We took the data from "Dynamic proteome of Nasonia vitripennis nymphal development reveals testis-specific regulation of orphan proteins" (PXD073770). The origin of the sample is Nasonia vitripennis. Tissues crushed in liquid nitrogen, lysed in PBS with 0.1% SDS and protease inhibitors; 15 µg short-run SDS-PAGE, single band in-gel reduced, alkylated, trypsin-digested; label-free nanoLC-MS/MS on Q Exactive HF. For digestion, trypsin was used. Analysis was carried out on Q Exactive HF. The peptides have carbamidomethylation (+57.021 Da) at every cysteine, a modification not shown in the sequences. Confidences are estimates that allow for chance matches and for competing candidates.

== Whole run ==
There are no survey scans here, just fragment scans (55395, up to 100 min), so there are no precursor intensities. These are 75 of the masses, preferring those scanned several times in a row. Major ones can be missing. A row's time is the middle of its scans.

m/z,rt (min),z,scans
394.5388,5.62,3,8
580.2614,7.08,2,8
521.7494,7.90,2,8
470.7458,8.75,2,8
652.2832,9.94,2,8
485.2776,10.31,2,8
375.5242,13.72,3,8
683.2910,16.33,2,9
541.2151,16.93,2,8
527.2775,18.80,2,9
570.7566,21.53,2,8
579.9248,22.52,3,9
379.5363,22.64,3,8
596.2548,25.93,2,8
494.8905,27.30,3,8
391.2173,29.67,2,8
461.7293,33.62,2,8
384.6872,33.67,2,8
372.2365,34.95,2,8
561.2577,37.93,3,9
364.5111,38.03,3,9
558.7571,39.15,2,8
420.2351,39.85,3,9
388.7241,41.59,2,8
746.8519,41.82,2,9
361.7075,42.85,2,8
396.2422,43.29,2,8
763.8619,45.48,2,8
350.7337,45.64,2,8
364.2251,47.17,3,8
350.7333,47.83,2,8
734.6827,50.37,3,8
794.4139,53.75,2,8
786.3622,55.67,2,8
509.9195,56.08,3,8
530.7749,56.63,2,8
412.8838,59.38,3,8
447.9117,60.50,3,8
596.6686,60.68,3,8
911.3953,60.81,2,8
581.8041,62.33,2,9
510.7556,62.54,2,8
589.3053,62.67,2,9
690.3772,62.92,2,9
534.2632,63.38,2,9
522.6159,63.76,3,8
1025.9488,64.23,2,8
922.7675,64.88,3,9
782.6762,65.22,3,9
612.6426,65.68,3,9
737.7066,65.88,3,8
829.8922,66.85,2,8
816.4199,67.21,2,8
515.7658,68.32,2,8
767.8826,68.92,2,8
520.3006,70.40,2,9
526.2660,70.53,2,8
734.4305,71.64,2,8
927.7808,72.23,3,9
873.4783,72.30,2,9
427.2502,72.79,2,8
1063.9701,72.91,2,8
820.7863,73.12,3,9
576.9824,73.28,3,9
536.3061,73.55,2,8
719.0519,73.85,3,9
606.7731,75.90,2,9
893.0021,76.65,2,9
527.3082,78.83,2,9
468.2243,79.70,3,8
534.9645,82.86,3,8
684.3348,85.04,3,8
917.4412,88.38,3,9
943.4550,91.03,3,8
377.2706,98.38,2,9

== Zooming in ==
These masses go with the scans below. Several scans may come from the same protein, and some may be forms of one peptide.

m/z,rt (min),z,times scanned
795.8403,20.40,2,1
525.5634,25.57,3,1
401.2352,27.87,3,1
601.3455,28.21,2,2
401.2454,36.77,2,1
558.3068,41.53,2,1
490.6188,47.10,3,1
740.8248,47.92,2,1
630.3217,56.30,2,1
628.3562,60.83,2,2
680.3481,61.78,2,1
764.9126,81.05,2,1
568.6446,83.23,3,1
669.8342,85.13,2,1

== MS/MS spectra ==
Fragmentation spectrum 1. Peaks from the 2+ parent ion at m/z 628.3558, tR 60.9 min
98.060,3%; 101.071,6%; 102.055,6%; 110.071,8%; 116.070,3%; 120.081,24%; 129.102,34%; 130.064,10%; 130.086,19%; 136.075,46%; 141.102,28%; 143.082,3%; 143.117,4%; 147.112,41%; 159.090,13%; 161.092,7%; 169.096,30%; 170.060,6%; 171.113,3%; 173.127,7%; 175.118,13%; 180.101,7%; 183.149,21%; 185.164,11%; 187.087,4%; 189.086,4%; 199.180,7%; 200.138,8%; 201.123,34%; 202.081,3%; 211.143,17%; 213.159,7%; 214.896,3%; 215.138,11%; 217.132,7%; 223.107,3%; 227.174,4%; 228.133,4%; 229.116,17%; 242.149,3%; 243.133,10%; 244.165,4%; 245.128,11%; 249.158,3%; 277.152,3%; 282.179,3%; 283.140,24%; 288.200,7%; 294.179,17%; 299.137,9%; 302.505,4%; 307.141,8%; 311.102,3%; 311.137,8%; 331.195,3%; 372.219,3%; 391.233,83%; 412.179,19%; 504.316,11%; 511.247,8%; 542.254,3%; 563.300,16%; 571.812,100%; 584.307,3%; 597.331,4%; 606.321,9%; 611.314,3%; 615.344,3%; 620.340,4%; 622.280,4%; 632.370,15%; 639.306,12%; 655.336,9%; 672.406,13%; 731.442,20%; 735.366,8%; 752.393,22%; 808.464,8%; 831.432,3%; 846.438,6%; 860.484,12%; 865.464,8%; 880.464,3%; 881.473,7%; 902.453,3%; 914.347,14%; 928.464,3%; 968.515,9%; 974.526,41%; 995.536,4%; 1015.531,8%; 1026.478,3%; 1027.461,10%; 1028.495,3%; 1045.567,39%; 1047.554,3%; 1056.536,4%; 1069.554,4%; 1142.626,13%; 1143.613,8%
Explained peaks: [(571.812, "y10++"), (391.233, "y3"), (974.526, "y8"), (147.112, "y1"), (1045.567, "y9"), (129.102, "y1-H2O"), (201.123, "internal-EV-CO"), (169.096, "internal-PA"), (141.102, "internal-PA-CO"), (120.081, "imm. F"), (283.140, "internal-PAN"), (752.393, "b7"), (183.149, "a2"), (731.442, "y6"), (412.179, "internal-PANE"), (130.086, "y1-NH3"), (229.116, "internal-EV"), (294.179, "y2"), (211.143, "b2"), (563.300, "y10-NH3++"), (632.370, "y5"), (1142.626, "y10"), (639.306, "internal-PANEVQ"), (860.484, "y7"), (504.316, "y4"), (245.128, "internal-PF"), (606.321, "b6-H2O"), (735.366, "b7-NH3"), (200.138, "internal-VQ-CO"), (511.247, "internal-PANEV"), (865.464, "b8"), (217.132, "internal-PF-CO"), (102.055, "imm. E"), (101.071, "imm. Q"), (228.133, "internal-VQ"), (277.152, "y2-NH3"), (282.179, "b3"), (242.149, "internal-QI"), (615.344, "y5-NH3")]
Rank 1: IPANEVQIPFK
Certainty: 0.99
Source protein: BRO1 domain-containing protein (A0A7M7T975)

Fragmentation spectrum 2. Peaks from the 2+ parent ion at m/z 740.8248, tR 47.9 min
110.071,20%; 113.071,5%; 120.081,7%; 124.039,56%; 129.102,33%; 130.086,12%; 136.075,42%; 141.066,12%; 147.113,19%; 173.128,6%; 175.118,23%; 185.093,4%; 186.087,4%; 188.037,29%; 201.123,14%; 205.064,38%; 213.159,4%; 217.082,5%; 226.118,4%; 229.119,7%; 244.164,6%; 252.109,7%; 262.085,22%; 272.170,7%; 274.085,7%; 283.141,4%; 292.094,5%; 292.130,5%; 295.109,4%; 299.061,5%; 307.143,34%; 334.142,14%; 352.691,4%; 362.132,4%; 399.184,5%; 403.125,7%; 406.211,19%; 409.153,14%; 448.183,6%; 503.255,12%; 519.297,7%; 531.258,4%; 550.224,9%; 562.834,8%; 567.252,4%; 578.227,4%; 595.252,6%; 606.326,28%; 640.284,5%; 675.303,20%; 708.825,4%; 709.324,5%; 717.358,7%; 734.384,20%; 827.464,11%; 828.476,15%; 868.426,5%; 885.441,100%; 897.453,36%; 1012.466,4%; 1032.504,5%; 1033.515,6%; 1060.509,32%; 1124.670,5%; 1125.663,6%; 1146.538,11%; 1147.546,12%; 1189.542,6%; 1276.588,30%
Explained peaks: [(136.075, "imm. Y"), (205.064, "b2"), (897.453, "y7"), (307.143, "y2"), (129.102, "y1-H2O"), (1060.509, "y8"), (1276.588, "y10"), (606.326, "y5"), (734.384, "y6"), (147.113, "y1"), (406.211, "y3"), (130.086, "y1-NH3"), (141.066, "b2-CH4SO"), (403.125, "b4-H2O"), (519.297, "y4"), (274.085, "b3-H2O"), (717.358, "y6-NH3"), (1189.542, "y9"), (709.324, "precursor-CH4SO++ iso1"), (292.094, "b3"), (708.825, "precursor-CH4SO++")]
Rank 1: GM(ox)SEYYQSLVCK
Certainty: 0.99
Source protein: BRO1 domain-containing protein (A0A7M7T975)
Further peaks fit a co-eluting peptide: SVM(ox)NFPIGDQAER (2+), giving y1 175.118, b3 334.142, b4 448.183, y4 503.255, b5 595.252, y6 675.303, y8 885.441, y9 1032.504

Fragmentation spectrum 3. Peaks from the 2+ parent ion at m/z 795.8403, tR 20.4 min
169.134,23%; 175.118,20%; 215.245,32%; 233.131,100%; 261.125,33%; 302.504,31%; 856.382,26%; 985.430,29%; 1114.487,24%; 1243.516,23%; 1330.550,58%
Explained peaks: [(233.131, "a2"), (1330.550, "y11"), (261.125, "b2"), (985.430, "y8"), (856.382, "y7"), (1114.487, "y9"), (1243.516, "y10"), (175.118, "y1")]
Rank 1: M(ox)LSEEEDSDNHLR
Certainty: 0.99
Source protein: BRO1 domain-containing protein (A0A7M7T975)

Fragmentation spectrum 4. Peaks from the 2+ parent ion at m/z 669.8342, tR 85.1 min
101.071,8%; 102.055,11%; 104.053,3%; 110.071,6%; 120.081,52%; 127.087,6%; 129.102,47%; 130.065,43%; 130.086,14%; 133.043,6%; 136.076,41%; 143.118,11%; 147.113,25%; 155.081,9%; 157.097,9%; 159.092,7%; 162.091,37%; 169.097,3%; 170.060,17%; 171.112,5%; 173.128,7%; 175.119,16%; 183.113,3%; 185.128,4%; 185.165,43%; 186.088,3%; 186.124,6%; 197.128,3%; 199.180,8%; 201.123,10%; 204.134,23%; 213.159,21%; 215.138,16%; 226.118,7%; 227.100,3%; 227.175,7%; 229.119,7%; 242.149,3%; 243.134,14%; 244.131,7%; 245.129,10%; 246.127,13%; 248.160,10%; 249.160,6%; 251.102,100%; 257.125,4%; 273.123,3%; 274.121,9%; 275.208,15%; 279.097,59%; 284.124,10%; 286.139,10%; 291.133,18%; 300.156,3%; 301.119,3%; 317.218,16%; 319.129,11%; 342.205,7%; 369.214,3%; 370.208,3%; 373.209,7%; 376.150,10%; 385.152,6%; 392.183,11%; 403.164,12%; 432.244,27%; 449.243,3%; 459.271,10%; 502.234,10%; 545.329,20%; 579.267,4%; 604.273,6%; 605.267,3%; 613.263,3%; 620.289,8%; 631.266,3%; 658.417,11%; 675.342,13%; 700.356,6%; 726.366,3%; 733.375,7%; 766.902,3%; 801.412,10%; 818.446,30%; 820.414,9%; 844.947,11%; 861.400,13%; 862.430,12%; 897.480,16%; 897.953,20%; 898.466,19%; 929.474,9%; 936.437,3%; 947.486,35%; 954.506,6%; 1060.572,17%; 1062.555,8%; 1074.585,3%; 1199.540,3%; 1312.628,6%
Explained peaks: [(251.102, "a2"), (279.097, "b2"), (129.102, "y1-H2O"), (136.076, "imm. Y"), (947.486, "y8"), (818.446, "y7"), (432.244, "y4"), (147.113, "y1"), (204.134, "y2"), (545.329, "y5"), (1060.572, "y9"), (317.218, "y3"), (130.086, "y1-NH3"), (403.164, "internal-LEC"), (392.183, "b3"), (658.417, "y6"), (102.055, "imm. E"), (502.234, "internal-CIID"), (801.412, "y7-NH3"), (286.139, "internal-DLG"), (929.474, "y8-H2O"), (342.205, "internal-IID"), (385.152, "internal-LEC-H2O"), (186.124, "y2-H2O"), (133.043, "imm. C(cam)")]
Rank 1: DYLECIIDLGK
Certainty: 0.99
Source protein: BRO1 domain-containing protein (A0A7M7T975)

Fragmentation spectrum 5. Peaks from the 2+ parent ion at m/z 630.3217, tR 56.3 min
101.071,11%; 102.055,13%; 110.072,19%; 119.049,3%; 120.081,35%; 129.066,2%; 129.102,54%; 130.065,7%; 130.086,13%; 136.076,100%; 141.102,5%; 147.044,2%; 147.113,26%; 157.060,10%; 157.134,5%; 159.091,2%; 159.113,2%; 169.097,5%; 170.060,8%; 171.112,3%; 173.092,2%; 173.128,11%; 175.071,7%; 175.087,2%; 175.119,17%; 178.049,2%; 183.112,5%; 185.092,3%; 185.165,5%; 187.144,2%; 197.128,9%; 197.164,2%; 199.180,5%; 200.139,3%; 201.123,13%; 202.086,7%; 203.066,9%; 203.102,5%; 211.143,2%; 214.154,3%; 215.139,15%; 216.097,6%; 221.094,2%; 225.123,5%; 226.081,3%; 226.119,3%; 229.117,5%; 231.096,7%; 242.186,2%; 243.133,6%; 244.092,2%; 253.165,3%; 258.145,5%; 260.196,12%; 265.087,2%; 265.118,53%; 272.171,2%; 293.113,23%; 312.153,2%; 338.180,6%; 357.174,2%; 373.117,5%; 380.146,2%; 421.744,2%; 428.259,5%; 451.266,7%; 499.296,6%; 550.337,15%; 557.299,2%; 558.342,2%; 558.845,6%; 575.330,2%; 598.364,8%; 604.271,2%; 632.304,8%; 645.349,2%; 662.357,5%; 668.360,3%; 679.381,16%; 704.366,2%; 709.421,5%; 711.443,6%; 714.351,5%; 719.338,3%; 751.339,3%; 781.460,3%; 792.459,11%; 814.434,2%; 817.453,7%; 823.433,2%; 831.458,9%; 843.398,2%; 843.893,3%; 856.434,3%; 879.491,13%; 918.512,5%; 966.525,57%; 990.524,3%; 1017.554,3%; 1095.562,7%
Explained peaks: [(136.076, "imm. Y"), (966.525, "y8"), (265.118, "a2"), (293.113, "b2"), (175.119, "y1"), (679.381, "y5"), (550.337, "y4"), (102.055, "imm. E"), (879.491, "y7"), (792.459, "y6"), (451.266, "y3"), (1095.562, "y9"), (338.180, "y2"), (662.357, "y5-NH3"), (380.146, "b3")]
Rank 1: YESSLEVIYR as its M+1 isotope
Certainty: 0.99
Source protein: BRO1 domain-containing protein (A0A7M7T975)

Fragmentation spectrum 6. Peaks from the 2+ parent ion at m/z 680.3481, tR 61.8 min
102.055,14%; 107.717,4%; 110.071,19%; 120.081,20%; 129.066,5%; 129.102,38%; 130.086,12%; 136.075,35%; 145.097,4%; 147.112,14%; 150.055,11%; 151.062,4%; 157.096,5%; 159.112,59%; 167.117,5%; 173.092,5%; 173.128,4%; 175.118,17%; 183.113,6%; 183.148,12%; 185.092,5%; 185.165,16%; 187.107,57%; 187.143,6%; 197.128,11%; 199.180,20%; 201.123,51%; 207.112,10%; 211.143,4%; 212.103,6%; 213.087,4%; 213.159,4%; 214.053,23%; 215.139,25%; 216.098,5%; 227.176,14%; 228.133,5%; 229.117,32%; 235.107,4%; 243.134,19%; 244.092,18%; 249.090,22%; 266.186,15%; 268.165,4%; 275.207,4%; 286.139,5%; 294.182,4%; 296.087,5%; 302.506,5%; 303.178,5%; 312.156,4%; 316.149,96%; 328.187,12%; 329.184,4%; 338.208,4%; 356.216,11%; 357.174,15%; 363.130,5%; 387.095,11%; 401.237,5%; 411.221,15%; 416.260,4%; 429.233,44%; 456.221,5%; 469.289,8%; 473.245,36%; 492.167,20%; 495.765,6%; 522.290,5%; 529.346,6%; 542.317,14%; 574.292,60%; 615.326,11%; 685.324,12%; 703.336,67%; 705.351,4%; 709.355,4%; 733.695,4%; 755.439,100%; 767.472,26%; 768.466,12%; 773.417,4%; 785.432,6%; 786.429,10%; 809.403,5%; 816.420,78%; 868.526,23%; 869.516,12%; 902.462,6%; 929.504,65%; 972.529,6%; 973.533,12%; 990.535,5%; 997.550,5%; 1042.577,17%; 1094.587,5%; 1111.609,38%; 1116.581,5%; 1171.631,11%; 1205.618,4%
Explained peaks: [(755.439, "y6"), (1111.609, "y9"), (868.526, "y7"), (249.090, "b2"), (492.167, "b4"), (175.118, "y1"), (102.055, "imm. E"), (529.346, "y4"), (1094.587, "y9-NH3"), (363.130, "b3"), (303.178, "y2"), (185.092, "b2-CH4SO"), (997.550, "y8"), (416.260, "y3")]
Rank 1: TM(ox)NELPELLQR
Certainty: 0.99
Source protein: BRO1 domain-containing protein (A0A7M7T975)
Further peaks fit a co-eluting peptide: SVEILLETPNSR (2+), giving b2 187.107, b3 316.149, b4 429.233, y4 473.245, b5 542.317, y5 574.292, y6 703.336, y7 816.420, y8 929.504, y10 1171.631

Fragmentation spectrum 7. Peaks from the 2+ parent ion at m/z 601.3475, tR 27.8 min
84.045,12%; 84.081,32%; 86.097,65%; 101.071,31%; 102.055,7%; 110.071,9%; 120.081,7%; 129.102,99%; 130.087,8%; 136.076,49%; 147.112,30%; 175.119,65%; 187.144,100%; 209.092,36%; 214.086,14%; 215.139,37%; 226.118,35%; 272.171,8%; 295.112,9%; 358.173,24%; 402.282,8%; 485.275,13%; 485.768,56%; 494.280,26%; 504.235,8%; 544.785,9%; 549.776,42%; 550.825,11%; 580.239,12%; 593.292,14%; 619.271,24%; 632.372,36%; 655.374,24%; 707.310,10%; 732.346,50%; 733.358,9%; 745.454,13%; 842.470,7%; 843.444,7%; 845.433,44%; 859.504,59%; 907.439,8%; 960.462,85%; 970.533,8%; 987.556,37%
Explained peaks: [(187.144, "a2"), (175.119, "y1"), (86.097, "imm. L/I"), (859.504, "y7"), (485.768, "y8-NH3++"), (215.139, "b2"), (987.556, "y8"), (632.372, "y5"), (84.081, "imm. K-NH3"), (101.071, "imm. Q"), (494.280, "y8++"), (745.454, "y6"), (485.275, "y8-H2O++"), (84.045, "imm. E-H2O"), (550.825, "y9++"), (970.533, "y8-NH3"), (402.282, "y3"), (842.470, "y7-NH3"), (102.055, "imm. E")]
Rank 1: TLQNLTEVKR
Certainty: 0.99
Source protein: BRO1 domain-containing protein (A0A7M7T975)
Further peaks fit a co-eluting peptide: NKDILDEAER (2+), giving b3 358.173, y5 619.271, y6 732.346, y7 845.433, y8 960.462

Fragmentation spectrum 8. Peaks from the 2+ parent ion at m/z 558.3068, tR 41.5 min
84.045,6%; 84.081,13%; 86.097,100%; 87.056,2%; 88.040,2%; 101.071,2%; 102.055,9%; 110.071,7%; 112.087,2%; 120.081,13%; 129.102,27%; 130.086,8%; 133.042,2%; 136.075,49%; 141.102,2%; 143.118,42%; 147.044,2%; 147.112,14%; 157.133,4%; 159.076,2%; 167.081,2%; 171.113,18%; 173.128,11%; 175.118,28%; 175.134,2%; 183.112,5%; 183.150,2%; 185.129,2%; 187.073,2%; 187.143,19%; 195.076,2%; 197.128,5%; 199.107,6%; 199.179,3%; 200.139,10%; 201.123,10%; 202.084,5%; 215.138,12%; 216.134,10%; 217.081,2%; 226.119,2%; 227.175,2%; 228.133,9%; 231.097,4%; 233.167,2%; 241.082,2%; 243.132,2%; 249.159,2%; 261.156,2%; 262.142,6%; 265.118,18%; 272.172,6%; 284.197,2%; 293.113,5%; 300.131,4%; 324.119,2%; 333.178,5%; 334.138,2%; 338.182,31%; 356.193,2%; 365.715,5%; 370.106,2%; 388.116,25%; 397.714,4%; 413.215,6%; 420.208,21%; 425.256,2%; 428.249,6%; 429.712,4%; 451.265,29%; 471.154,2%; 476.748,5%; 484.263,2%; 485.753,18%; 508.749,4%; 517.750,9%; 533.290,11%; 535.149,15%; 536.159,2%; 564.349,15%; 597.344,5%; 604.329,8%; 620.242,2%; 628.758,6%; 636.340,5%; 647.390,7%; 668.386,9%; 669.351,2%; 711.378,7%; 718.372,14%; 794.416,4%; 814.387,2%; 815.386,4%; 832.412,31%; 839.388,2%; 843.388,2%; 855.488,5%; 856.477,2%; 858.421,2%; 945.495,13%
Explained peaks: [(86.097, "imm. L/I"), (143.118, "a2"), (832.412, "y8"), (129.102, "y1-H2O"), (420.208, "y4"), (171.113, "b2"), (147.112, "y1"), (718.372, "y7"), (945.495, "y9"), (84.081, "imm. K-NH3"), (533.290, "y5"), (604.329, "y6"), (130.086, "y1-NH3"), (262.142, "y2"), (413.215, "internal-INNA"), (333.178, "y3"), (815.386, "y8-NH3"), (300.131, "internal-NNA"), (88.040, "imm. D"), (87.056, "imm. N"), (284.197, "b3")]
Rank 1: GIINNAISADK
Certainty: 0.99
Source protein: BRO1 domain-containing protein (A0A7M7T975)

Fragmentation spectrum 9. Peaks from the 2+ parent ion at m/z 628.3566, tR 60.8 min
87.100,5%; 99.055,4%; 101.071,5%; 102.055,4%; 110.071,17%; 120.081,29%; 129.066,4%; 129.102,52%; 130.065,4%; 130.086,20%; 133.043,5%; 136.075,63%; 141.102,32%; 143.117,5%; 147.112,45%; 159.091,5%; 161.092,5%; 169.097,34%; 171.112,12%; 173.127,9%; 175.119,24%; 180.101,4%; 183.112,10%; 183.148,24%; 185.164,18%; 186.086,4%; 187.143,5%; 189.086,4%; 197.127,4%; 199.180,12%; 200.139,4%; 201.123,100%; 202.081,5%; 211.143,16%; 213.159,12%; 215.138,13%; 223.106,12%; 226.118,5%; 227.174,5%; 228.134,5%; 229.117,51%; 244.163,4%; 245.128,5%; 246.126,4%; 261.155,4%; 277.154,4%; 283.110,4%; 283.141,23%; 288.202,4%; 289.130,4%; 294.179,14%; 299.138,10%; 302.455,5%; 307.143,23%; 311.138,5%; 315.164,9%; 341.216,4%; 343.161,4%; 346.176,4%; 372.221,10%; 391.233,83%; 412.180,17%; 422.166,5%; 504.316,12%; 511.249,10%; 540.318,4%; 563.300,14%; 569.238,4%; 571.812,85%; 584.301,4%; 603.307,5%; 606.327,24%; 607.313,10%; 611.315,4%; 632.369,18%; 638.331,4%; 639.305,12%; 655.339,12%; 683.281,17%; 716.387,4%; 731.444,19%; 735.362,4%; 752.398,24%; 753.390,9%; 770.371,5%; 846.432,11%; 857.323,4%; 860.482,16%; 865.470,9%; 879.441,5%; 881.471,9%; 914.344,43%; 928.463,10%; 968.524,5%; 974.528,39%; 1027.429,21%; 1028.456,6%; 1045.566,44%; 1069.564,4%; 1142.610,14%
Same precursor as scan 1 and at about the same time. The peaks in common include scan 1's y4, y5, y6, y7, y8, y9, y10 and y10++.
Explained peaks: [(571.812, "y10++"), (391.233, "y3"), (129.102, "y1-H2O"), (147.112, "y1"), (1045.566, "y9"), (974.528, "y8"), (120.081, "imm. F"), (752.398, "b7"), (183.148, "a2"), (606.327, "b6-H2O"), (283.141, "internal-PAN"), (130.086, "y1-NH3"), (731.444, "y6"), (632.369, "y5"), (412.180, "internal-PANE"), (860.482, "y7"), (211.143, "b2"), (563.300, "y10-NH3++"), (294.179, "y2"), (1142.610, "y10"), (639.305, "internal-PANEVQ"), (504.316, "y4"), (607.313, "b6-NH3"), (511.249, "internal-PANEV"), (865.470, "b8"), (101.071, "imm. Q"), (277.154, "y2-NH3"), (102.055, "imm. E"), (343.161, "internal-NEV"), (735.362, "b7-NH3"), (341.216, "internal-VQI")]
Rank 1: IPANEVQIPFK
Certainty: 0.99
Source protein: BRO1 domain-containing protein (A0A7M7T975)

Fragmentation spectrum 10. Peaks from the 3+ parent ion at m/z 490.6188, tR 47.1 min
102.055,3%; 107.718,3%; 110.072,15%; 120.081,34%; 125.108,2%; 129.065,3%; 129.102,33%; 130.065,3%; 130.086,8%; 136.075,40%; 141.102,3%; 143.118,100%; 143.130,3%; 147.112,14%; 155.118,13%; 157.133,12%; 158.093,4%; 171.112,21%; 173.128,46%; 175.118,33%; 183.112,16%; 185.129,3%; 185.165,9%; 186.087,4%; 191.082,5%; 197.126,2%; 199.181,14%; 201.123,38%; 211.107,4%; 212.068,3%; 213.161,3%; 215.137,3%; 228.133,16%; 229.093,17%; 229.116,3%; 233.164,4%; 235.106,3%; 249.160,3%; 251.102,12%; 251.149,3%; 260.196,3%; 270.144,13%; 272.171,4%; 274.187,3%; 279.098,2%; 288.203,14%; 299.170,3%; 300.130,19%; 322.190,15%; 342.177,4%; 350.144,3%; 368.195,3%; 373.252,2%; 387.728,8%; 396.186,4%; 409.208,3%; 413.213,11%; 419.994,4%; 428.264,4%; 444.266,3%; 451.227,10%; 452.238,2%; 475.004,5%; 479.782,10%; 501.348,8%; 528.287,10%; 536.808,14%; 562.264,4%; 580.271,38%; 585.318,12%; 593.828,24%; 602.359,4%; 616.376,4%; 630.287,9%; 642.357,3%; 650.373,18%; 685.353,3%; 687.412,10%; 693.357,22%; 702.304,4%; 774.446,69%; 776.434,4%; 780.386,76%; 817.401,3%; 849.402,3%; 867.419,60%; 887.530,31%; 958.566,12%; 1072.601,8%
Relative to scan 8, this peptide measures about 354.24 Da heavier. The peaks in common include that scan's b2. Shifted by that mass: that scan's y1 to 501.348 (y4 here), y2 to 616.376 (y5 here), y3 to 687.412 (y6 here), y4 to 774.446 (y7 here), y5 to 887.530 (y8 here).
Explained peaks: [(143.118, "a2"), (774.446, "y7"), (175.118, "y1"), (887.530, "y8"), (593.828, "y11++"), (171.112, "b2"), (300.130, "internal-NNA"), (650.373, "y12++"), (536.808, "y10++"), (585.318, "y11-NH3++"), (958.566, "y9"), (413.213, "internal-INNA"), (479.782, "y9++"), (687.412, "y6"), (501.348, "y4"), (1072.601, "y10"), (387.728, "y7++"), (616.376, "y5"), (342.177, "internal-INN"), (158.093, "y1-NH3"), (444.266, "y8++"), (299.170, "internal-NAI"), (274.187, "y2"), (373.252, "y3")]
Rank 1: GIINNAISADKVVR
Certainty: 0.99
Source protein: BRO1 domain-containing protein (A0A7M7T975)
Further peaks fit a co-eluting peptide: LSSLEEFR (2+), giving b2 201.123, y3 451.227, y4 580.271, y5 693.357, y6 780.386, y7 867.419

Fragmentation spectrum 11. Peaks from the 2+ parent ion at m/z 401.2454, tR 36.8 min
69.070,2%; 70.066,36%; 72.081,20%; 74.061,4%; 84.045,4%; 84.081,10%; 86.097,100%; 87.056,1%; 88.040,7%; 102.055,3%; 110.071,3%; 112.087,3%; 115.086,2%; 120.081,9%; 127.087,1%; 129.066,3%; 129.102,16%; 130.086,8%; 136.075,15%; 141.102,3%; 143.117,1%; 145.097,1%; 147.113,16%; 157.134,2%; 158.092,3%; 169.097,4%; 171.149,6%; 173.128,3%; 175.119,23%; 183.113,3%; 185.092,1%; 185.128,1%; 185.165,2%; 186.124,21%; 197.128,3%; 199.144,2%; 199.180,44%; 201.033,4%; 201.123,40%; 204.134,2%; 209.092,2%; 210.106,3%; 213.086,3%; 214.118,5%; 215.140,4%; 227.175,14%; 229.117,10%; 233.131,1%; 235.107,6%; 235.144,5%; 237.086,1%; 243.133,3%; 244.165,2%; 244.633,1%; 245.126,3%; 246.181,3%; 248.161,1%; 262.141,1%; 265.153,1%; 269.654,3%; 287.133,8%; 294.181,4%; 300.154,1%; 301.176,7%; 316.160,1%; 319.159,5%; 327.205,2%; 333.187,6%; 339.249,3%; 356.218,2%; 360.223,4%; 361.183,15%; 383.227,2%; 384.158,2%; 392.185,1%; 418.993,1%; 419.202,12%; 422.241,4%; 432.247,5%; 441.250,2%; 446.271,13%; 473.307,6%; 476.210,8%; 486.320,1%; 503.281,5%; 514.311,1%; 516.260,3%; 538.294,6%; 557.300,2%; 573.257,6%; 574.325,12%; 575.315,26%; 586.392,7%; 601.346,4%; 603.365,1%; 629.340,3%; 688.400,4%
Explained peaks: [(86.097, "imm. L/I"), (199.180, "a2"), (575.315, "y5"), (175.119, "y1"), (227.175, "b2"), (446.271, "y4"), (333.187, "y3"), (84.045, "imm. E-H2O"), (688.400, "y6"), (158.092, "y1-NH3"), (112.087, "imm. R-NH3"), (102.055, "imm. E"), (245.126, "y2-NH3"), (356.218, "b3"), (557.300, "y5-H2O"), (316.160, "y3-NH3")]
Rank 1: ILEIASR
Certainty: 0.95
Source protein: BRO1 domain-containing protein (A0A7M7T975)
Further peaks fit a co-eluting peptide: NVILGGVK (2+), giving y1 147.113, b2 214.118, y2 246.181, b3 327.205, y4 360.223, y5 473.307, y6 586.392

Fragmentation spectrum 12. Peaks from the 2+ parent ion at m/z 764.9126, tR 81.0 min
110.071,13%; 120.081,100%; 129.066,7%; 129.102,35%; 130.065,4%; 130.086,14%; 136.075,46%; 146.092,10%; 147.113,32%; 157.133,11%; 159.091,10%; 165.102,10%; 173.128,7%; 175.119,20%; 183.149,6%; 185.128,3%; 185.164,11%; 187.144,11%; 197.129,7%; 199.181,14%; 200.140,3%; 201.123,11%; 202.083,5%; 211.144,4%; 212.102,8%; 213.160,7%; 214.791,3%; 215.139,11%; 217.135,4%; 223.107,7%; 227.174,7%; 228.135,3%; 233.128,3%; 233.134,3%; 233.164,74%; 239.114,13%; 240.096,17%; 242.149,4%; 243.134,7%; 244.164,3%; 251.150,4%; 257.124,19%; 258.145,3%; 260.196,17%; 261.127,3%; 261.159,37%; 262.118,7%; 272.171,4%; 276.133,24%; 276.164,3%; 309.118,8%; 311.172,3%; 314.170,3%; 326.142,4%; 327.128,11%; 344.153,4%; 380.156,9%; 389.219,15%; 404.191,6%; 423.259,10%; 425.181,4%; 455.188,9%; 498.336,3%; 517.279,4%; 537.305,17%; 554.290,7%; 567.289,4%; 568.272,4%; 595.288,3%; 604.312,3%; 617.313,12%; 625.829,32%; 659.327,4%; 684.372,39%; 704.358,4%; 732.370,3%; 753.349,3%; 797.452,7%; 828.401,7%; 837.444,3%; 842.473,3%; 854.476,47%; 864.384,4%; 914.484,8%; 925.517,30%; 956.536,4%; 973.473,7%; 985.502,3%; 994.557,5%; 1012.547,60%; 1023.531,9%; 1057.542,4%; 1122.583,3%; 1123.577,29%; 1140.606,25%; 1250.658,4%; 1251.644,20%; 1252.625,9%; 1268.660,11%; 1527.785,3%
Explained peaks: [(120.081, "imm. F"), (233.164, "a2"), (1012.547, "y9"), (854.476, "y7"), (136.075, "imm. Y"), (684.372, "y5"), (261.159, "b2"), (129.102, "y1-H2O"), (147.113, "y1"), (625.829, "y11-H2O++"), (925.517, "y8"), (1123.577, "y10-NH3"), (1140.606, "y10"), (276.133, "internal-FQ"), (1251.644, "y11-NH3"), (257.124, "internal-QQ"), (537.305, "y4"), (260.196, "y2"), (389.219, "b3"), (130.086, "y1-NH3"), (1268.660, "y11"), (423.259, "y3"), (797.452, "y6"), (129.066, "internal-AG"), (262.118, "internal-FN"), (404.191, "internal-FQQ"), (517.279, "b4"), (1250.658, "y11-H2O"), (425.181, "internal-FNY"), (242.149, "internal-AGI"), (837.444, "y7-NH3"), (1122.583, "y10-H2O"), (604.312, "b5"), (732.370, "b7")]
Rank 1: LFQQSAGIFNYLK
Certainty: 0.99
Source protein: BRO1 domain-containing protein (A0A7M7T975)

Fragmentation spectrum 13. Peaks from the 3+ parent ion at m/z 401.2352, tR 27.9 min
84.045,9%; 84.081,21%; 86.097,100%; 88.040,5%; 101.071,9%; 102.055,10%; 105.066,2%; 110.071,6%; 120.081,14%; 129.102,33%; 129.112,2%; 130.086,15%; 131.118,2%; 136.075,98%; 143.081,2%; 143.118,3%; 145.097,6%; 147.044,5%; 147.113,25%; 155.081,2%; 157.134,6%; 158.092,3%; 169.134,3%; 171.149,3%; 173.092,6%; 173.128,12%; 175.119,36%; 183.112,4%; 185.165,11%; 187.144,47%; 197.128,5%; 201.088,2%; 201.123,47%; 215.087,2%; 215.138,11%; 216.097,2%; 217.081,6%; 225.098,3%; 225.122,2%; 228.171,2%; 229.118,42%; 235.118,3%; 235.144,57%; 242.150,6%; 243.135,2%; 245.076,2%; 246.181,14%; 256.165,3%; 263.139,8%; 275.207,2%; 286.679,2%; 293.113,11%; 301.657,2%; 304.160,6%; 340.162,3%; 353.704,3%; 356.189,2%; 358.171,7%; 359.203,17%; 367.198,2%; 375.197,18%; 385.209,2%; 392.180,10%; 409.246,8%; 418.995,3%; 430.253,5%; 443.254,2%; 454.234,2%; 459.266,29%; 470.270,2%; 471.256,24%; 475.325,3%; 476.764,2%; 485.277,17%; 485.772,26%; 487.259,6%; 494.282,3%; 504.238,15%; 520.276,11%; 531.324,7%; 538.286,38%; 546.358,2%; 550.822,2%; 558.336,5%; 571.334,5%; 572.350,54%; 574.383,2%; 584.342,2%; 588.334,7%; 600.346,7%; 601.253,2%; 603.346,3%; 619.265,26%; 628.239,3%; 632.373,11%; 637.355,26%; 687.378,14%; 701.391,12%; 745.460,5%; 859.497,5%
Same neutral mass as scan 7, at another charge and at about the same time. The peaks in common include that scan's b2, y1, y5, y6, y7, y8++ and y9++.
Explained peaks: [(86.097, "imm. L/I"), (187.144, "a2"), (175.119, "y1"), (485.772, "y8-NH3++"), (84.081, "imm. K-NH3"), (485.277, "y8-H2O++"), (632.373, "y5"), (215.138, "b2"), (102.055, "imm. E"), (101.071, "imm. Q"), (84.045, "imm. E-H2O"), (531.324, "y4"), (197.128, "b2-H2O"), (430.253, "y7++"), (745.460, "y6"), (859.497, "y7"), (494.282, "y8++"), (158.092, "y1-NH3"), (129.112, "imm. R"), (550.822, "y9++")]
Rank 1: TLQNLTEVKR
Certainty: 0.99
Source protein: BRO1 domain-containing protein (A0A7M7T975)

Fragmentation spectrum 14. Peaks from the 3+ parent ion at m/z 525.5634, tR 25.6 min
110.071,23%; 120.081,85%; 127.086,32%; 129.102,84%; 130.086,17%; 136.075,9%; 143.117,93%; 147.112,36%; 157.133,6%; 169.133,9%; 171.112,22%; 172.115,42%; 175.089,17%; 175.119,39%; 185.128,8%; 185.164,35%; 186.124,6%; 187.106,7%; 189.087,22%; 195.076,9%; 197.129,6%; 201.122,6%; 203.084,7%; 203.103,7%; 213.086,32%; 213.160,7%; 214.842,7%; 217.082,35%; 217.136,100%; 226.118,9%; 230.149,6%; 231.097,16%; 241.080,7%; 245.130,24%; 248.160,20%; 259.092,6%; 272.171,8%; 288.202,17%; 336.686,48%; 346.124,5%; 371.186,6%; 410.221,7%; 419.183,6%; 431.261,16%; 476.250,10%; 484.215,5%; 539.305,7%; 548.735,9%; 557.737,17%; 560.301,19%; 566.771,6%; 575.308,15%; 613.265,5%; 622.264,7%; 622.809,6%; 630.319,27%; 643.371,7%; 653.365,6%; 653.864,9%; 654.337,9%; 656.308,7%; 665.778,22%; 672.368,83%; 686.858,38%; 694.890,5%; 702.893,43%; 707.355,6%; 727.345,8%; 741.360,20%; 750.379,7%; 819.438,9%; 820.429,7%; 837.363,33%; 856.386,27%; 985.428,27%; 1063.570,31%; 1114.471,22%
Against scan 3, this peptide measures about 16.00 Da lighter. The peaks in common include that scan's y1, y7, y8 and y9. Moved by the same mass: scan 3's b2 to 245.130.
Explained peaks: [(217.136, "a2"), (175.119, "y1"), (856.386, "y7"), (985.428, "y8"), (245.130, "b2"), (110.071, "imm. H"), (665.778, "y11++"), (1114.471, "y9"), (741.360, "y6"), (288.202, "y2"), (557.737, "y9++"), (654.337, "y5"), (548.735, "y9-H2O++"), (539.305, "y4"), (622.264, "y10++"), (371.186, "y6++"), (484.215, "y8-H2O++"), (613.265, "y10-H2O++"), (346.124, "internal-SEE")]
Rank 1: MLSEEEDSDNHLR
Certainty: 0.99
Source protein: BRO1 domain-containing protein (A0A7M7T975)

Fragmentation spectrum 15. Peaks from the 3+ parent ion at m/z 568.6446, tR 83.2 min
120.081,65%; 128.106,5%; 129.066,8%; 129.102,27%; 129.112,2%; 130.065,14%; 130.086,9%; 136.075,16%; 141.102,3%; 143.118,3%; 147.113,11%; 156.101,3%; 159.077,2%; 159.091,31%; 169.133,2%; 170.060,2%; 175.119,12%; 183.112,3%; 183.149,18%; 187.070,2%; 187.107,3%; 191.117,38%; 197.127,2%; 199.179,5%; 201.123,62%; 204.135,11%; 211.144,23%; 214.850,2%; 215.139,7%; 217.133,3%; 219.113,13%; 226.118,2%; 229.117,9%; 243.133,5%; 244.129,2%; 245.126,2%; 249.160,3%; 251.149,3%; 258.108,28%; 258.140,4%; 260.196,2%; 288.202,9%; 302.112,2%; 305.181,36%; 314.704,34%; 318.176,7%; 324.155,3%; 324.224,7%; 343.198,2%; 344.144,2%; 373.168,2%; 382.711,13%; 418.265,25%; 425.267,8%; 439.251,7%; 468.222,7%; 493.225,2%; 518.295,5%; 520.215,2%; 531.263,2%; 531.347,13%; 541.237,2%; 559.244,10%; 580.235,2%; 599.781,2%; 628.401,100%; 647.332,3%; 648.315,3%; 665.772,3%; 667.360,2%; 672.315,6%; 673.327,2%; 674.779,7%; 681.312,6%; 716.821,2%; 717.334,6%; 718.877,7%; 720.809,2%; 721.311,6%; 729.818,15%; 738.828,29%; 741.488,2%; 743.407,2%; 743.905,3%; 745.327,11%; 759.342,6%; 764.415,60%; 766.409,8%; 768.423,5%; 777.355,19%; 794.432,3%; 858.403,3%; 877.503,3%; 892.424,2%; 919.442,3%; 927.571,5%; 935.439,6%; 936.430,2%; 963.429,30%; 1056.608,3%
Explained peaks: [(628.401, "y6"), (120.081, "imm. F"), (201.123, "y4-NH3++"), (191.117, "a2"), (305.181, "y3"), (314.704, "y6++"), (159.091, "imm. W"), (963.429, "b7"), (129.102, "y1-H2O"), (418.265, "y4"), (211.144, "internal-IP"), (777.355, "b6"), (183.149, "internal-IP-CO"), (531.347, "y5"), (219.113, "b2"), (147.113, "y1"), (204.135, "y2"), (130.086, "y1-NH3"), (215.139, "internal-IT"), (935.439, "a7"), (759.342, "b6-H2O"), (927.571, "y8"), (187.107, "y2-NH3"), (648.315, "b5"), (743.905, "y12++ iso1"), (1056.608, "y9"), (197.127, "internal-IT-H2O"), (741.488, "y7"), (743.407, "y12++"), (244.129, "internal-DK"), (520.215, "b4"), (302.112, "internal-WD"), (373.168, "internal-DKE"), (159.077, "internal-TG")]
Rank 1: AFWDKEWIPLITGK
Certainty: 0.99
Source protein: BRO1 domain-containing protein (A0A7M7T975)

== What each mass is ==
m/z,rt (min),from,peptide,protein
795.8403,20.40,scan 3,M(ox)LSEEEDSDNHLR,BRO1 domain-containing protein (A0A7M7T975)
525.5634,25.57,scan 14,MLSEEEDSDNHLR,BRO1 domain-containing protein (A0A7M7T975)
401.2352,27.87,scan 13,TLQNLTEVKR,BRO1 domain-containing protein (A0A7M7T975)
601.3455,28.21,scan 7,TLQNLTEVKR,BRO1 domain-containing protein (A0A7M7T975)
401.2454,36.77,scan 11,ILEIASR,BRO1 domain-containing protein (A0A7M7T975)
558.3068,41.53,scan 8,GIINNAISADK,BRO1 domain-containing protein (A0A7M7T975)
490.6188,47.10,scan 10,GIINNAISADKVVR,BRO1 domain-containing protein (A0A7M7T975)
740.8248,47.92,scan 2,GM(ox)SEYYQSLVCK,BRO1 domain-containing protein (A0A7M7T975)
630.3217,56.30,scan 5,YESSLEVIYR as its M+1 isotope,BRO1 domain-containing protein (A0A7M7T975)
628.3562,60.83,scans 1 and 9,IPANEVQIPFK,BRO1 domain-containing protein (A0A7M7T975)
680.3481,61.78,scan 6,TM(ox)NELPELLQR,BRO1 domain-containing protein (A0A7M7T975)
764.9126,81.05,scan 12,LFQQSAGIFNYLK,BRO1 domain-containing protein (A0A7M7T975)
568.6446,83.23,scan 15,AFWDKEWIPLITGK,BRO1 domain-containing protein (A0A7M7T975)
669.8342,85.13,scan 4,DYLECIIDLGK,BRO1 domain-containing protein (A0A7M7T975)

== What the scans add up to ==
- Scans 1, 2, 3, 4, 5, 6, 7, 8, 9, 10, 11, 12, 13, 14 and 15: 12 peptides of BRO1 domain-containing protein (A0A7M7T975). These scans cover residues 37-47, 60-69, 81-91, 148-160, 234-247, 253-264, 303-312, 435-445, 456-468, 496-509 and 611-617 of its 1055 residues.